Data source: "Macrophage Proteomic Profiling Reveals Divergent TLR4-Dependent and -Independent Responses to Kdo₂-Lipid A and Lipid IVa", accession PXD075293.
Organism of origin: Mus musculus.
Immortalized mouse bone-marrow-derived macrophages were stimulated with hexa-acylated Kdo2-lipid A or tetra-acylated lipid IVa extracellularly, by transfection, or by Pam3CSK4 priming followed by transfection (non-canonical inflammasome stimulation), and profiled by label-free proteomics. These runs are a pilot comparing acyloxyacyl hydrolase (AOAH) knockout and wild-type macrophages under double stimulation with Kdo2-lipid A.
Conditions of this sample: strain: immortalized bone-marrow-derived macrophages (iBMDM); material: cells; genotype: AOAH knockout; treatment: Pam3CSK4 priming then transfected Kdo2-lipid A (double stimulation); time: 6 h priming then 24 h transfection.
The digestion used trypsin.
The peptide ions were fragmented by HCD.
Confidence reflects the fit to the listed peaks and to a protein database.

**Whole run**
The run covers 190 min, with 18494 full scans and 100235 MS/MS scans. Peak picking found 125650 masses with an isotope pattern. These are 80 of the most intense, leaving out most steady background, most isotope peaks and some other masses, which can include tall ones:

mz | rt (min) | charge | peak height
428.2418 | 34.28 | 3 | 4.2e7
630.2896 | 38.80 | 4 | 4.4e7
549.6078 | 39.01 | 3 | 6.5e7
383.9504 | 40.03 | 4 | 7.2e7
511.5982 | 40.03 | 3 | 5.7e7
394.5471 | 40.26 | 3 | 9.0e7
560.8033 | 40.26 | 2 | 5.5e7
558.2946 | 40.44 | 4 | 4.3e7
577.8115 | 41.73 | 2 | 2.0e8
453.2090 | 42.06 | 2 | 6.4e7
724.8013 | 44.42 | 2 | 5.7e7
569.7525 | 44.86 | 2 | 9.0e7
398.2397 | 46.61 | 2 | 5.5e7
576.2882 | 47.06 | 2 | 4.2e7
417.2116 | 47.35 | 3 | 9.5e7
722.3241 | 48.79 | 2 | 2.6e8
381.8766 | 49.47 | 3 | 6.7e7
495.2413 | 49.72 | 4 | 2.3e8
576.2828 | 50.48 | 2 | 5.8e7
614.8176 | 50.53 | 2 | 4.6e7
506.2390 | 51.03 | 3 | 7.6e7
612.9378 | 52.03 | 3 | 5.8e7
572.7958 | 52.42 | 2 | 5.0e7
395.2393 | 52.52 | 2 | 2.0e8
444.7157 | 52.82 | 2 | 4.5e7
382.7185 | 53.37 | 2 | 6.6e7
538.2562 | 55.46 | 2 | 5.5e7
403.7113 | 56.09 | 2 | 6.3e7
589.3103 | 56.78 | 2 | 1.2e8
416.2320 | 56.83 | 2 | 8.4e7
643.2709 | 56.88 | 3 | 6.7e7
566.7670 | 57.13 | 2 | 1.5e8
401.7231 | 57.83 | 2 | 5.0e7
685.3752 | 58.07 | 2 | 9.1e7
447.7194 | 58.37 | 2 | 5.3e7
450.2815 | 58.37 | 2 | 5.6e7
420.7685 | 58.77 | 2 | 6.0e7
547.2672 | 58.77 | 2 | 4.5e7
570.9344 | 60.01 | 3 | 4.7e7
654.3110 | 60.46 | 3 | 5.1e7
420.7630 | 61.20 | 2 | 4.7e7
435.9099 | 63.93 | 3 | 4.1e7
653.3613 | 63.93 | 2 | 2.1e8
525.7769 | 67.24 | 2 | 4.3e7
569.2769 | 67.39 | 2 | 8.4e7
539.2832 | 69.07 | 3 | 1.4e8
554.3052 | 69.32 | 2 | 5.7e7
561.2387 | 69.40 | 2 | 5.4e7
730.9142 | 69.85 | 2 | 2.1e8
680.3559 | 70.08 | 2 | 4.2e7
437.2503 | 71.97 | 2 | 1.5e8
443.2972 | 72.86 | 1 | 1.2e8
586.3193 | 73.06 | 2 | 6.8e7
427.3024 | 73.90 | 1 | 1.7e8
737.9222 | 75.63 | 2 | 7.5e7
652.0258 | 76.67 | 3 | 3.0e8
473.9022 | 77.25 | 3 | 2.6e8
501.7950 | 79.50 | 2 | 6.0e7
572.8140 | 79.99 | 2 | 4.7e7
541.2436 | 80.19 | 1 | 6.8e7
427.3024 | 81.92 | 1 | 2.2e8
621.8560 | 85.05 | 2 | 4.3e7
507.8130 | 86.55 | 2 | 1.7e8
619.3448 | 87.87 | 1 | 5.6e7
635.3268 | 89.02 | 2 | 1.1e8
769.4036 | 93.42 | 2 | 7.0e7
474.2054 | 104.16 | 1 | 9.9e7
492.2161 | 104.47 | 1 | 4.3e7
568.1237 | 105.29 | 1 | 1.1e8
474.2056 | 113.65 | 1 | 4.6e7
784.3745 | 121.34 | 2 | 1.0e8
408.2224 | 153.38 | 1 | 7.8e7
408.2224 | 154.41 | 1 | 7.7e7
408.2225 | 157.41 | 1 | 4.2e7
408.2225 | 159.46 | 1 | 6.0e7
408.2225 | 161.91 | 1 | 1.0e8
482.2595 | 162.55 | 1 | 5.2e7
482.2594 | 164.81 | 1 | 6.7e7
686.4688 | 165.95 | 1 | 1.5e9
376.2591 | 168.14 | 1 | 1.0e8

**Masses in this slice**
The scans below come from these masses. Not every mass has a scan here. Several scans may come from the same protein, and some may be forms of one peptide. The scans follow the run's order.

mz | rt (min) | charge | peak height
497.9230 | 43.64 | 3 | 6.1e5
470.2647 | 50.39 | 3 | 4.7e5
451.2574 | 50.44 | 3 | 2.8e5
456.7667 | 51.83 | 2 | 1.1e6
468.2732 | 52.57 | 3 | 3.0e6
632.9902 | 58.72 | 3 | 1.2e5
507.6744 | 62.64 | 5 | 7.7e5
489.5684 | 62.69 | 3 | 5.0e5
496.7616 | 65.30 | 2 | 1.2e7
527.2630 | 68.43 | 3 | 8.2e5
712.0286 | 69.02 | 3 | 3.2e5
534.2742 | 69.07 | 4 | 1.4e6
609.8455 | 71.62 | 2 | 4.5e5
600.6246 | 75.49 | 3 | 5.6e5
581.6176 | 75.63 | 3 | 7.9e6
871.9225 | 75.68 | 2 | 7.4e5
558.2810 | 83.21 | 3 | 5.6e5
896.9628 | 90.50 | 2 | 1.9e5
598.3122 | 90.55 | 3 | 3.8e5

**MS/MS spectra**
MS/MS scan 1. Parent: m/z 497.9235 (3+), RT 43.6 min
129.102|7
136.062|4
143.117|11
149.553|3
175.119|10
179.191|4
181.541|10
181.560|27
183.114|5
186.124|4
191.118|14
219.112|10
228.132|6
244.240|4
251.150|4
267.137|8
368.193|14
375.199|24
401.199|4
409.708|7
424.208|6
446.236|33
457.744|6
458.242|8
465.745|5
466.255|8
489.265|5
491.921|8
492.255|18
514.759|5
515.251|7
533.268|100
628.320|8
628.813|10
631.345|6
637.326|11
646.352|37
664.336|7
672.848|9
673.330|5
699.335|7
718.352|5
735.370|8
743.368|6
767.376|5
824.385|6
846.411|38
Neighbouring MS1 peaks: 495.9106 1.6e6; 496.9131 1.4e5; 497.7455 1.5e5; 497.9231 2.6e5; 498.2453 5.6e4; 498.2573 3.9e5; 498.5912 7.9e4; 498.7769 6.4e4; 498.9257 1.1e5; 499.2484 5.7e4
Matched peaks:
y_1+ +R 175.119
y_3+ +AE 375.199
y_4+ +A 446.236
y_5+ +S 533.268
y_5++ 267.137
y_6+ +L 646.352
y_12++ 637.326
y_13++ +A 672.848
b_2+ +FA 219.112
b_7+ 718.352
b_8+ +Q 846.411
y_12-H2O++ 628.320
y_12-NH3++ 628.813
y_13-NH3++ 664.336
b_4-NH3+ 458.242
b_10-H2O++ 514.759
a_2+ 191.118
p-H2O+++ 491.921
Best hit: FAAK(+57.02)GEGQLSAAER [possible, 45%]; or FAAKGE(+57.02)GQLSAAER [unlikely, 25%]
Source protein: Elongation factor 2 (Eef2, P58252), if the peptide is right

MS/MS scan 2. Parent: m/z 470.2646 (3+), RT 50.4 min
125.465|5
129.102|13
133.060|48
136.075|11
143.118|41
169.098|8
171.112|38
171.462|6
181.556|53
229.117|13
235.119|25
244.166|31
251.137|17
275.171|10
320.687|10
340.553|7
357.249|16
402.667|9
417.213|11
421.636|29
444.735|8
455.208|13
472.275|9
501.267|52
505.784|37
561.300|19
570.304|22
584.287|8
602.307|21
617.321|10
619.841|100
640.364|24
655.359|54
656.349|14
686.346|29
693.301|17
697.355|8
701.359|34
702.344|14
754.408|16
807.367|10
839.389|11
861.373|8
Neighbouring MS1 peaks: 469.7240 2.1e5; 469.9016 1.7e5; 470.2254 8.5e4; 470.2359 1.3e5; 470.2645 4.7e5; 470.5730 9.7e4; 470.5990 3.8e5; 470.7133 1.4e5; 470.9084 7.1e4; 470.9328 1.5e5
Matched peaks:
y_2+ +PK 244.166
y_3+ +L 357.249
y_4+ +D 472.275
y_6+ +PA 640.364
y_6++ 320.687
y_7+ +N 754.408
y_9++ +AK(+57.02) 505.784
y_10++ +E 570.304
y_11++ +V 619.841
y_12++ +A 655.359
b_2+ +VA 171.112
y_1-H2O+ 129.102
y_10-H2O++ 561.300
a_2+ 143.118
internal PA 169.098
internal VE 229.117
Best hit: VAVEAK(+57.02)NPADLPK [likely, 70%]
Source protein: Elongation factor 2 (Eef2, P58252), if the peptide is right

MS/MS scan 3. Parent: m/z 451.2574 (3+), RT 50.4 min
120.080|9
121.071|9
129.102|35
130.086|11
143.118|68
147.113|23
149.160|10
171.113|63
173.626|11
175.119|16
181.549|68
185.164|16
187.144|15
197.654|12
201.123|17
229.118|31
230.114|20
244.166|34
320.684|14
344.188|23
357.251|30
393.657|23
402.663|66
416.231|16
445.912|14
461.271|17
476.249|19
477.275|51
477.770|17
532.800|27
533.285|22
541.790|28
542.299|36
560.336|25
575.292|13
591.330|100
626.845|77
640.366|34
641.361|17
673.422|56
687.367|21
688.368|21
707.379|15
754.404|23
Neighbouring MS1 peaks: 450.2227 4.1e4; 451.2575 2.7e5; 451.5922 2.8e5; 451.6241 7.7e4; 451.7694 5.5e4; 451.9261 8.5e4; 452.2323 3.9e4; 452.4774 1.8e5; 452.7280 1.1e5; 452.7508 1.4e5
Matched peaks:
y_1+ +K 147.113
y_2+ +P 244.166
y_3+ +L 357.251
y_6+ +PAD 640.366
y_6++ 320.684
y_7+ +N 754.404
y_9++ +AK 477.275
y_10++ +E 541.790
y_11++ +V 591.330
y_12++ +A 626.845
b_2+ +VA 171.113
y_1-H2O+ 129.102
y_1-NH3+ 130.086
y_10-NH3++ 533.285
a_2+ 143.118
internal VE-CO 201.123
internal VE 229.118
Best hit: VAVEAKNPADLPK [confident, 99%]
Source protein: Elongation factor 2 (Eef2, P58252)

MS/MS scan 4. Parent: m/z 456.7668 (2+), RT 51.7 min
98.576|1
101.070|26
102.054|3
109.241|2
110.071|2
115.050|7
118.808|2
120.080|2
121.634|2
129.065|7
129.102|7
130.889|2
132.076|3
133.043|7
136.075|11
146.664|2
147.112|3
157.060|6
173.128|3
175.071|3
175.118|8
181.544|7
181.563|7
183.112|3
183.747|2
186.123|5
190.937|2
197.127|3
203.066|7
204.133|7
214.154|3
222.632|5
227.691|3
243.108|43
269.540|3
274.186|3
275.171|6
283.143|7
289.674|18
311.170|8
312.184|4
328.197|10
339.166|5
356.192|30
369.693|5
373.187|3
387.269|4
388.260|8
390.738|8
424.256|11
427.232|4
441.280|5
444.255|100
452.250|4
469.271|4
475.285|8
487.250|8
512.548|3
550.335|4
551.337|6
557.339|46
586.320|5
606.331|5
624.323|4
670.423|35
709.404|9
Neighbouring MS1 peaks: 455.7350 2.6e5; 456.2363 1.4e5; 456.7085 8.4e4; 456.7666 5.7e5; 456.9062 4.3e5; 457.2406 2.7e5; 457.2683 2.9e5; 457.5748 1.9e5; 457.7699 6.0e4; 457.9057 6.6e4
Matched peaks:
y_1+ +R 175.118
y_4+ +PTA 444.255
y_4++ 222.632
y_5+ +I 557.339
y_6+ +I 670.423
b_2+ +GG 115.050
b_3+ +Q 243.108
b_4+ +I 356.192
b_5+ +I 469.271
y_4-NH3+ 427.232
y_7-H2O++ 390.738
b_4-NH3+ 339.166
b_5-NH3+ 452.250
a_4+ 328.197
a_5+ 441.280
imm Q 101.070
Best hit: GGQIIPTAR [confident, 98%]
Source protein: Elongation factor 2 (Eef2, P58252) (or a close relative)

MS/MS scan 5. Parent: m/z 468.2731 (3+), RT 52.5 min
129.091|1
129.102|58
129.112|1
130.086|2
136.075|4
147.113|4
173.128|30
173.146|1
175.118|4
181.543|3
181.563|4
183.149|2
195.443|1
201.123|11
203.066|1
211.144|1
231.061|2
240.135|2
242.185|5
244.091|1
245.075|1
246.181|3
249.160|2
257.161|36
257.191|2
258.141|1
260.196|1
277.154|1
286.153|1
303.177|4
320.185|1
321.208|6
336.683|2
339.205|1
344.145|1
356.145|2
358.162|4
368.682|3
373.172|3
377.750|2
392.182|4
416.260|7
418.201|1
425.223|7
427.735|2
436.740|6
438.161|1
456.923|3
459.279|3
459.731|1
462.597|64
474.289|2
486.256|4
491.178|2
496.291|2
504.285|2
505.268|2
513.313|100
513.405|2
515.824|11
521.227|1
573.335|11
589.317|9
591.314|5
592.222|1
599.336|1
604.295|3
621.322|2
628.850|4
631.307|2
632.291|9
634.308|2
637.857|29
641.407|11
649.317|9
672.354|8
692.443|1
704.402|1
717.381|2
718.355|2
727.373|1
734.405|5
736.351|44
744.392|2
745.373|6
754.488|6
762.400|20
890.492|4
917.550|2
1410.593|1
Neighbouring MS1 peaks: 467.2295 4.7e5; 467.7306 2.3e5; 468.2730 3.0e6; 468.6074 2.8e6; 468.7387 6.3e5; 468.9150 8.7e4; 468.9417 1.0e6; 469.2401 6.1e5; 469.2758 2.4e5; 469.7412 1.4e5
Matched peaks:
y_1+ +R 175.118
y_2+ +Q 303.177
y_3+ +I 416.260
y_4+ +P 513.313
y_4++ 257.161
y_5+ +K 641.407
y_5++ 321.208
y_6+ +L 754.488
y_6++ 377.750
y_7+ +Y 917.550
y_7++ 459.279
y_8++ +L 515.824
y_9++ +D 573.335
y_10++ +E 637.857
b_2+ +KE 258.141
b_3+ +D 373.172
b_4+ +L 486.256
b_5+ +Y 649.317
b_6+ +L 762.400
b_7+ +K 890.492
y_2-NH3+ 286.153
y_4-NH3+ 496.291
y_10-H2O++ 628.850
b_2-H2O+ 240.135
b_3-NH3+ 356.145
b_5-H2O+ 631.307
b_5-NH3+ 632.291
b_6-H2O+ 744.392
b_6-NH3+ 745.373
b_7-H2O++ 436.740
a_5+ 621.322
a_6+ 734.405
p-NH3+++ 462.597
internal PI-CO 183.149
internal PI 211.144
internal LK 242.185
internal ED 245.075
internal LY-CO 249.160
internal LY 277.154
internal EDL 358.162
internal DLY 392.182
imm R 129.112
imm Y 136.075
Best hit: KEDLYLKPIQR [confident, 99%]
Source protein: Elongation factor 2 (Eef2, P58252)
Likely also present: SLM(+15.99)DEVVK [z=2] - y_1+ 147.113, b_2+ 201.123, y_2+ 246.181, y_4+ 474.289, y_5+ 589.317, b_5+ 592.222, y_6+ 736.351

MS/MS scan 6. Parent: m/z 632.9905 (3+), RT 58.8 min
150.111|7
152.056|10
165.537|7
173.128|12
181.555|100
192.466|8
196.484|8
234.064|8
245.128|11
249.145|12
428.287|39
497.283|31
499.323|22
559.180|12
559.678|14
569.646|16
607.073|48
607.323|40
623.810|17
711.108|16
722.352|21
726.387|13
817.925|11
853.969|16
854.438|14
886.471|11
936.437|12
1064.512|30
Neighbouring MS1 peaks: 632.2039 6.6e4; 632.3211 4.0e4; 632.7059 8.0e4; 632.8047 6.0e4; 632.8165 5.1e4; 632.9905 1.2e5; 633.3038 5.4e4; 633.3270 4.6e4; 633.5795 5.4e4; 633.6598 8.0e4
Matched peaks:
y_4+ 497.283
y_4++ 249.145
y_6+ +TQ 726.387
y_7+ +Q 854.438
b_2+ +PF 245.128
Best hit: PFPVTTQGSQQTQPPQR [probable, 90%]
Source protein: Poly(A) polymerase alpha (Papola, Q61183)

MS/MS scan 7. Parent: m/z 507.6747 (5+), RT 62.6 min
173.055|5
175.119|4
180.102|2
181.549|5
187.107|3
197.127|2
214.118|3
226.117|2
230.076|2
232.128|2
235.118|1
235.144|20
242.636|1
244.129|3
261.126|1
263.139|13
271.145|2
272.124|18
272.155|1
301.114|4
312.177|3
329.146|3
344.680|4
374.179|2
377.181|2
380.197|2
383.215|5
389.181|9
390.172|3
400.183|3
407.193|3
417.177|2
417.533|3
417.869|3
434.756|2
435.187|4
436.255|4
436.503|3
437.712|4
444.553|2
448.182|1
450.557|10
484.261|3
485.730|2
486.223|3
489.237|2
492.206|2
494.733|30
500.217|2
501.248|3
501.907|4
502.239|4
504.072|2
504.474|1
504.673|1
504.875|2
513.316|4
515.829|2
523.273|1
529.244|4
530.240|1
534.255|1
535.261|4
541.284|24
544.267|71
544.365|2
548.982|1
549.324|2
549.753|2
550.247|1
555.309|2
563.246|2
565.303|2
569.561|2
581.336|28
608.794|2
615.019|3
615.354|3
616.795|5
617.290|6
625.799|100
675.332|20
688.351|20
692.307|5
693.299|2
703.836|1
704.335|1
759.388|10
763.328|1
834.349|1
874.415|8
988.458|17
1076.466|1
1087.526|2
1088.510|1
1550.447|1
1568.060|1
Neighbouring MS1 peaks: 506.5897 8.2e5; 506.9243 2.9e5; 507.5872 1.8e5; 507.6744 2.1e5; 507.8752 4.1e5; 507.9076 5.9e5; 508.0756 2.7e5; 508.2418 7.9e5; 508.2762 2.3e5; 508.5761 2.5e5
Matched peaks: none made
Best hit: no confident match

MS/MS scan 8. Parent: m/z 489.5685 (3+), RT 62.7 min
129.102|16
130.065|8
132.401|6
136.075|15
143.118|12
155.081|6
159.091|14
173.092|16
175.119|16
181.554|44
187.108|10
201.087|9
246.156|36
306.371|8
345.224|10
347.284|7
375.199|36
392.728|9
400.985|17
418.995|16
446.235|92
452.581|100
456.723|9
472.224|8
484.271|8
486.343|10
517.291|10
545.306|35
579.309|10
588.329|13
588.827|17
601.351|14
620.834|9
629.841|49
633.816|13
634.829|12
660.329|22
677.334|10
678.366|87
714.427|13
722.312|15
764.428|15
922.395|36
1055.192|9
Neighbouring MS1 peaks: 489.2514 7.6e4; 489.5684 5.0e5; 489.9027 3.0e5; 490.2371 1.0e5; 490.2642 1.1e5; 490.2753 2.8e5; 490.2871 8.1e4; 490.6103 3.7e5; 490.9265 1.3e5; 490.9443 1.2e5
Matched peaks:
y_1+ +R 175.119
y_2+ +A 246.156
y_3+ +E 375.199
y_4+ +A 446.235
y_5+ +V 545.306
y_6+ +D 660.329
b_2+ +AE 201.087
b_7+ 922.395
a_2+ 173.092
imm Y 136.075
imm W 159.091
Best hit: AEKYEWDVAEAR [confident, 99%]
Source protein: Elongation factor 2 (Eef2, P58252)

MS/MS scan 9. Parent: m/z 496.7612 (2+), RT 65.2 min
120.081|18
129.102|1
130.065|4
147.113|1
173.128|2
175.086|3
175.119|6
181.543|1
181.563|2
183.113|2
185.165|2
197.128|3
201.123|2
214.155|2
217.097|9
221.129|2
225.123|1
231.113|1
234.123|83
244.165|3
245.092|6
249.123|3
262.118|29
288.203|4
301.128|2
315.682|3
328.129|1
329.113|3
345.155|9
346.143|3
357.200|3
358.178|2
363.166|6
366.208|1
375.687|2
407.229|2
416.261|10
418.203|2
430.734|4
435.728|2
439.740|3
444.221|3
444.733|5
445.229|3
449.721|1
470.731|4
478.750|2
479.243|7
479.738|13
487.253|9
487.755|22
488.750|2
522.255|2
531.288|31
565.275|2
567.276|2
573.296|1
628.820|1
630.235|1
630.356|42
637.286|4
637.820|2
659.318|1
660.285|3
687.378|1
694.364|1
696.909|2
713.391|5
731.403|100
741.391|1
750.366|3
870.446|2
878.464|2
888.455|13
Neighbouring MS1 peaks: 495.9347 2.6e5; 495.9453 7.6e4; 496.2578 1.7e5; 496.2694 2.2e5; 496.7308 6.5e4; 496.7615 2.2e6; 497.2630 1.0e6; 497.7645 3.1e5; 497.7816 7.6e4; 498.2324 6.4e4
Matched peaks:
y_1+ +R 175.119
y_2+ +I 288.203
y_3+ +Q 416.261
y_4+ +D 531.288
y_5+ +V 630.356
y_5++ 315.682
y_6+ +T 731.403
y_6++ 366.208
y_7+ +F 878.464
y_7++ 439.740
b_2+ +NF 262.118
b_3+ +T 363.166
y_6-H2O+ 713.391
y_6-H2O++ 357.200
y_7-H2O++ 430.734
b_2-NH3+ 245.092
b_3-H2O+ 345.155
b_3-NH3+ 346.143
b_4-H2O+ 444.221
a_2+ 234.123
p-H2O++ 487.755
internal TV-CO 173.128
internal TV-H2O 183.113
internal TV 201.123
internal FT-CO 221.129
internal FT-H2O 231.113
internal FT 249.123
imm F 120.081
Best hit: NFTVDQIR [confident, 99%]
Source protein: Elongation factor 2 (Eef2, P58252)

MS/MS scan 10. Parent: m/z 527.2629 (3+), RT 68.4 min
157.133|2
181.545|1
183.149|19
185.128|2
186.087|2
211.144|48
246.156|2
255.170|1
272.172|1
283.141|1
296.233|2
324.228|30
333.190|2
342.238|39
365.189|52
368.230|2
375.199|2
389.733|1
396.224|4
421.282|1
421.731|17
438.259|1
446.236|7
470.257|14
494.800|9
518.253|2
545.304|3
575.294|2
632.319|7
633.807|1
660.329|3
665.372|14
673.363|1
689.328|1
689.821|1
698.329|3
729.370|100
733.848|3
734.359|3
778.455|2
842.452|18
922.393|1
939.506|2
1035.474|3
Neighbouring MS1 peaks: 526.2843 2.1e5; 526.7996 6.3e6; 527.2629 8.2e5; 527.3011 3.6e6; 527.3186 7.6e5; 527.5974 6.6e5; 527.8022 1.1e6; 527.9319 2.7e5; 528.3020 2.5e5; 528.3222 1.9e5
Relative to scan 8, this peptide measures about 113.08 Da heavier. Recurring here: scan 8's y_2+, y_3+, y_4+, y_5+ and y_6+. Shifted by that mass: that scan's b_7+ to 1035.474 (b_8+ here).
Matched peaks:
y_2+ +AR 246.156
y_3+ +E 375.199
y_4+ +A 446.236
y_5+ +V 545.304
y_6+ +D 660.329
y_10++ 633.807
y_11++ +E 698.329
y_12++ +A 733.848
b_2+ +LA 185.128
b_8+ 1035.474
y_11-H2O++ 689.328
y_11-NH3++ 689.821
a_2+ 157.133
Best hit: LAEKYEWDVAEAR [probable, 90%]
Source protein: Elongation factor 2 (Eef2, P58252)

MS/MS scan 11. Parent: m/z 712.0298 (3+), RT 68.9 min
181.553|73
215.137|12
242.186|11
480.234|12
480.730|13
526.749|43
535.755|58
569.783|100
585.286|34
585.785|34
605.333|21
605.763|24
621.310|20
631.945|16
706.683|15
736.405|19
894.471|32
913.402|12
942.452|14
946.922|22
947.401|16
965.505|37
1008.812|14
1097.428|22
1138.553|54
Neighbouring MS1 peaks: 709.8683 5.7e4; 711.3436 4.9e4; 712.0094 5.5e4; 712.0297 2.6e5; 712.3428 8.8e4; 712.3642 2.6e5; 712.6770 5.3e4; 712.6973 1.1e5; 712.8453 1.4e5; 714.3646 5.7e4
Matched peaks:
y_6+ 736.405
y_8+ +GT 894.471
y_9+ +A 965.505
b_8+ 942.452
b_9++ +Q 535.755
b_10++ +V 585.286
b_9-H2O++ 526.749
b_10++ 13C 585.785
Best hit: RGHVFEESQVAGTPM(+15.99)FVVK [probable, 90%]
Source protein: Elongation factor 2 (Eef2, P58252)

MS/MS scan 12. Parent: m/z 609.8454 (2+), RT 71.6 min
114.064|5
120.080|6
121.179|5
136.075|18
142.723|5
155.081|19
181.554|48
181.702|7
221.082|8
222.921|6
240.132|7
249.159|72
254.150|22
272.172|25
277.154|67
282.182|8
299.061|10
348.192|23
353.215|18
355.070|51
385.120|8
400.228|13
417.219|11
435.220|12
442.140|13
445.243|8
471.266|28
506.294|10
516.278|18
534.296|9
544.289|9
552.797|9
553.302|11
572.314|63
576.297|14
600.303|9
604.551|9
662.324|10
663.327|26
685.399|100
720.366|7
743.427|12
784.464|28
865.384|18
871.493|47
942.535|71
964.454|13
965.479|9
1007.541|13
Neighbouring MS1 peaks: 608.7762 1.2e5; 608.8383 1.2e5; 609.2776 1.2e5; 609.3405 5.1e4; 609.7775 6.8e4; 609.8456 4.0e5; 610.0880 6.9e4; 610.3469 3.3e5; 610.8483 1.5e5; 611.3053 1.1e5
Matched peaks:
y_2+ +PR 272.172
y_3+ +Q 400.228
y_4+ +A 471.266
y_5+ +T 572.314
y_6+ +L 685.399
y_7+ +V 784.464
y_8+ +S 871.493
y_9+ +A 942.535
y_10++ +Y 553.302
b_2+ +LY 277.154
b_3+ +A 348.192
b_4+ +S 435.220
b_5+ +V 534.296
y_10-H2O++ 544.289
b_4-H2O+ 417.219
b_5-H2O+ 516.278
a_2+ 249.159
a_5+ 506.294
imm Y 136.075
Best hit: LYASVLTAQPR [confident, 99%]
Source protein: Elongation factor 2 (Eef2, P58252)

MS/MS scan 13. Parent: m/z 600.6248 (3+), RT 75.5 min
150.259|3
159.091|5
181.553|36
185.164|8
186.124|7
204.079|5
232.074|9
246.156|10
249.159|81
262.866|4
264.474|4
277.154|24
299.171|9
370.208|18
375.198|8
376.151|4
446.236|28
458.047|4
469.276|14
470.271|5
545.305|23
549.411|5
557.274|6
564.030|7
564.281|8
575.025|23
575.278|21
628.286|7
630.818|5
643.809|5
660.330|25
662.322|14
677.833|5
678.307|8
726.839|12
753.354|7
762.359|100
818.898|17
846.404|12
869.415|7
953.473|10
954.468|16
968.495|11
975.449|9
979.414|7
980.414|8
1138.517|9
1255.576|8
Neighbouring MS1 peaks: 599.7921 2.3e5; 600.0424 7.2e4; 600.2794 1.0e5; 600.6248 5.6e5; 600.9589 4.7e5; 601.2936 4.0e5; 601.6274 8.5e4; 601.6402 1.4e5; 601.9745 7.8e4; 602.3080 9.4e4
Relative to scan 10, this peptide measures about 220.09 Da heavier. The peaks in common include that scan's y_2+, y_3+, y_4+, y_5+ and y_6+. Moved by the same mass: that scan's b_8+ to 1255.576 (b_9+ here).
Matched peaks:
y_2+ +AR 246.156
y_3+ +E 375.198
y_4+ +A 446.236
y_5+ +V 545.305
y_6+ +D 660.330
y_7+ +W 846.404
y_8+ +E 975.449
y_9+ +Y 1138.517
y_10++ +K(+57.02) 662.322
y_11++ +E 726.839
y_12++ +A 762.359
y_13++ +L 818.898
b_2+ +YL 277.154
b_7+ 954.468
b_9+ +WD 1255.576
b_9++ 628.286
y_12-H2O++ 753.354
a_2+ 249.159
imm W 159.091
Best hit: YLAEK(+57.02)YEWDVAEAR [probable, 85%]
Source protein: Elongation factor 2 (Eef2, P58252)

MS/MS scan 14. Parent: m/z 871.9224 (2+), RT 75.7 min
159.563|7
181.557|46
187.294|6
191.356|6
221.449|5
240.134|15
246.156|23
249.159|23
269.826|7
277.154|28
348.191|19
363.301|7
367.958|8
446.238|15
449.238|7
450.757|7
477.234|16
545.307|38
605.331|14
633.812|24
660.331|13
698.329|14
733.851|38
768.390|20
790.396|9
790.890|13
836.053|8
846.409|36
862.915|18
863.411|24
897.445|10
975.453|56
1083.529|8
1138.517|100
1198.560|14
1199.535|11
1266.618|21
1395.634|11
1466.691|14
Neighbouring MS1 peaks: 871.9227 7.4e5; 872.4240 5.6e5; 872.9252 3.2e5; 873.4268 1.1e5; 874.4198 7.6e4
Compared with scan 13, the neutral mass is about 57.02 Da lighter. Shared peaks include that scan's b_2+, y_2+, y_4+, y_5+, y_6+, y_7+, y_8+ and y_9+. Shifted by that mass, divided by the ion's charge: scan 13's b_7+ to 897.445, b_9+ to 1198.560, y_10++ to 633.812, y_11++ to 698.329, y_12++ to 733.851.
Matched peaks:
y_2+ +AR 246.156
y_4+ +AE 446.238
y_5+ +V 545.307
y_6+ +D 660.331
y_7+ +W 846.409
y_8+ +E 975.453
y_9+ +Y 1138.517
y_10+ +K 1266.618
y_10++ 633.812
y_11+ +E 1395.634
y_11++ 698.329
y_12+ +A 1466.691
y_12++ 733.851
y_13++ +L 790.396
b_2+ +YL 277.154
b_3+ +A 348.191
b_4+ +E 477.234
b_5+ +K 605.331
b_6+ +Y 768.390
b_7+ +E 897.445
b_8+ +W 1083.529
b_9+ +D 1198.560
a_2+ 249.159
a_4+ 449.238
p-H2O++ 862.915
p-NH3++ 863.411
y_13++ 13C 790.890
Best hit: YLAEKYEWDVAEAR [confident, 99%]
Source protein: Elongation factor 2 (Eef2, P58252)

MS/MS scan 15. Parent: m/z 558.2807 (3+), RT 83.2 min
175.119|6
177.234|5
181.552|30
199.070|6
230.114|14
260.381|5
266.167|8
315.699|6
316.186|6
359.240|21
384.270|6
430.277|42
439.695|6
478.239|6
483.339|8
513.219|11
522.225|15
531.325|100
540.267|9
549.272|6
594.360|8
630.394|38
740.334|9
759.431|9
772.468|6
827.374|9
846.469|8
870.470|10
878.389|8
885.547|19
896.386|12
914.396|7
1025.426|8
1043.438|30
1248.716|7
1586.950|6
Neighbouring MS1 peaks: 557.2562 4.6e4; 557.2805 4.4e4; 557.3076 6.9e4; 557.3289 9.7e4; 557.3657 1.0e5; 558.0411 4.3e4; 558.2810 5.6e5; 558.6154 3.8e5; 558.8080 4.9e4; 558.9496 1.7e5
Matched peaks:
y_1+ +R 175.119
y_3+ +AL 359.240
y_4+ +A 430.277
y_5+ +T 531.325
y_5++ 266.167
y_6+ +V 630.394
y_6++ 315.699
y_7+ +E 759.431
y_8+ +S 846.469
b_5+ 478.239
b_7+ +DF 740.334
b_8+ +S 827.374
b_9+ +S 914.396
b_10+ +E 1043.438
b_10++ 522.225
b_9-H2O+ 896.386
b_10-H2O+ 1025.426
b_10-H2O++ 513.219
Best hit: SPGHVDFSSEVTAALR [confident, 99%]
Source protein: Elongation factor 2 (Eef2, P58252)

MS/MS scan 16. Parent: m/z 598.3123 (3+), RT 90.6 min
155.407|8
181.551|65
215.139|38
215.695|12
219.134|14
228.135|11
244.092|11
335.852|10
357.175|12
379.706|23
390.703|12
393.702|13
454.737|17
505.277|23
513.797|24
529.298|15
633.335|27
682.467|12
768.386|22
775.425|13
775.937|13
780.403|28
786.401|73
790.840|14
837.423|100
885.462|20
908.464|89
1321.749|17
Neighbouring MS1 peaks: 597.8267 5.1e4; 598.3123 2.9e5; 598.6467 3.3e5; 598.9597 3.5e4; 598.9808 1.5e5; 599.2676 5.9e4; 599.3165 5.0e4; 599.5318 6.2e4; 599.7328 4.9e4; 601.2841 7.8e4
Matched peaks:
y_4+ 505.277
y_5+ +Q 633.335
y_6+ +F 780.403
y_6++ 390.703
y_7+ +G 837.423
y_8+ +A 908.464
y_8++ 454.737
y_14++ 775.425
b_2+ +NE 244.092
b_3+ +I 357.175
b_7+ 786.401
b_7++ 393.702
b_8+ +V 885.462
b_7-H2O+ 768.386
internal VAG 228.135
Best hit: NEIKDSVVAGFQWATK [confident, 99%]
Source protein: Elongation factor 2 (Eef2, P58252)

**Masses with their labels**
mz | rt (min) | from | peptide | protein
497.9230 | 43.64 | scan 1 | FAAK(+57.02)GEGQLSAAER (only a guess) | Eef2, if the peptide is right
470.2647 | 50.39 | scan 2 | VAVEAK(+57.02)NPADLPK (uncertain) | Eef2, if the peptide is right
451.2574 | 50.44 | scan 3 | VAVEAKNPADLPK | Eef2
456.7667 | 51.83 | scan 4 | GGQIIPTAR | Eef2 (or a close relative)
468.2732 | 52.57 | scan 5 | KEDLYLKPIQR | Eef2
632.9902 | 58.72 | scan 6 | PFPVTTQGSQQTQPPQR | Papola
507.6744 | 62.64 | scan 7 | unknown | -
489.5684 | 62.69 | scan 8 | AEKYEWDVAEAR | Eef2
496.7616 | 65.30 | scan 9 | NFTVDQIR | Eef2
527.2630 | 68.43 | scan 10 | LAEKYEWDVAEAR | Eef2
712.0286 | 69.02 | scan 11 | RGHVFEESQVAGTPM(+15.99)FVVK | Eef2
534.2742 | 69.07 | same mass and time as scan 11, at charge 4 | RGHVFEESQVAGTPM(+15.99)FVVK | Eef2
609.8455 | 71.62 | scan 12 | LYASVLTAQPR | Eef2
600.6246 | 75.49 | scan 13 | YLAEK(+57.02)YEWDVAEAR | Eef2
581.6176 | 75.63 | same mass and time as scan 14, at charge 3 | YLAEKYEWDVAEAR | Eef2
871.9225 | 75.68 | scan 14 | YLAEKYEWDVAEAR | Eef2
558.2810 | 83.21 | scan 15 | SPGHVDFSSEVTAALR | Eef2
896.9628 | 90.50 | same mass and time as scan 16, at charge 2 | NEIKDSVVAGFQWATK | Eef2
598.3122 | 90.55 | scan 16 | NEIKDSVVAGFQWATK | Eef2

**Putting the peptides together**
- Scans 3, 4, 5, 8, 9, 10, 11, 12, 13, 14, 15 and 16: 11 peptides of Elongation factor 2 (Eef2, P58252). These scans cover residues 3-10, 105-120, 439-449, 507-519, 634-647, 673-688, 718-726, 729-739 and 767-785 of its 858 residues. 1 of the peptides could also come from a close relative. Scans 1 and 2 may belong here too.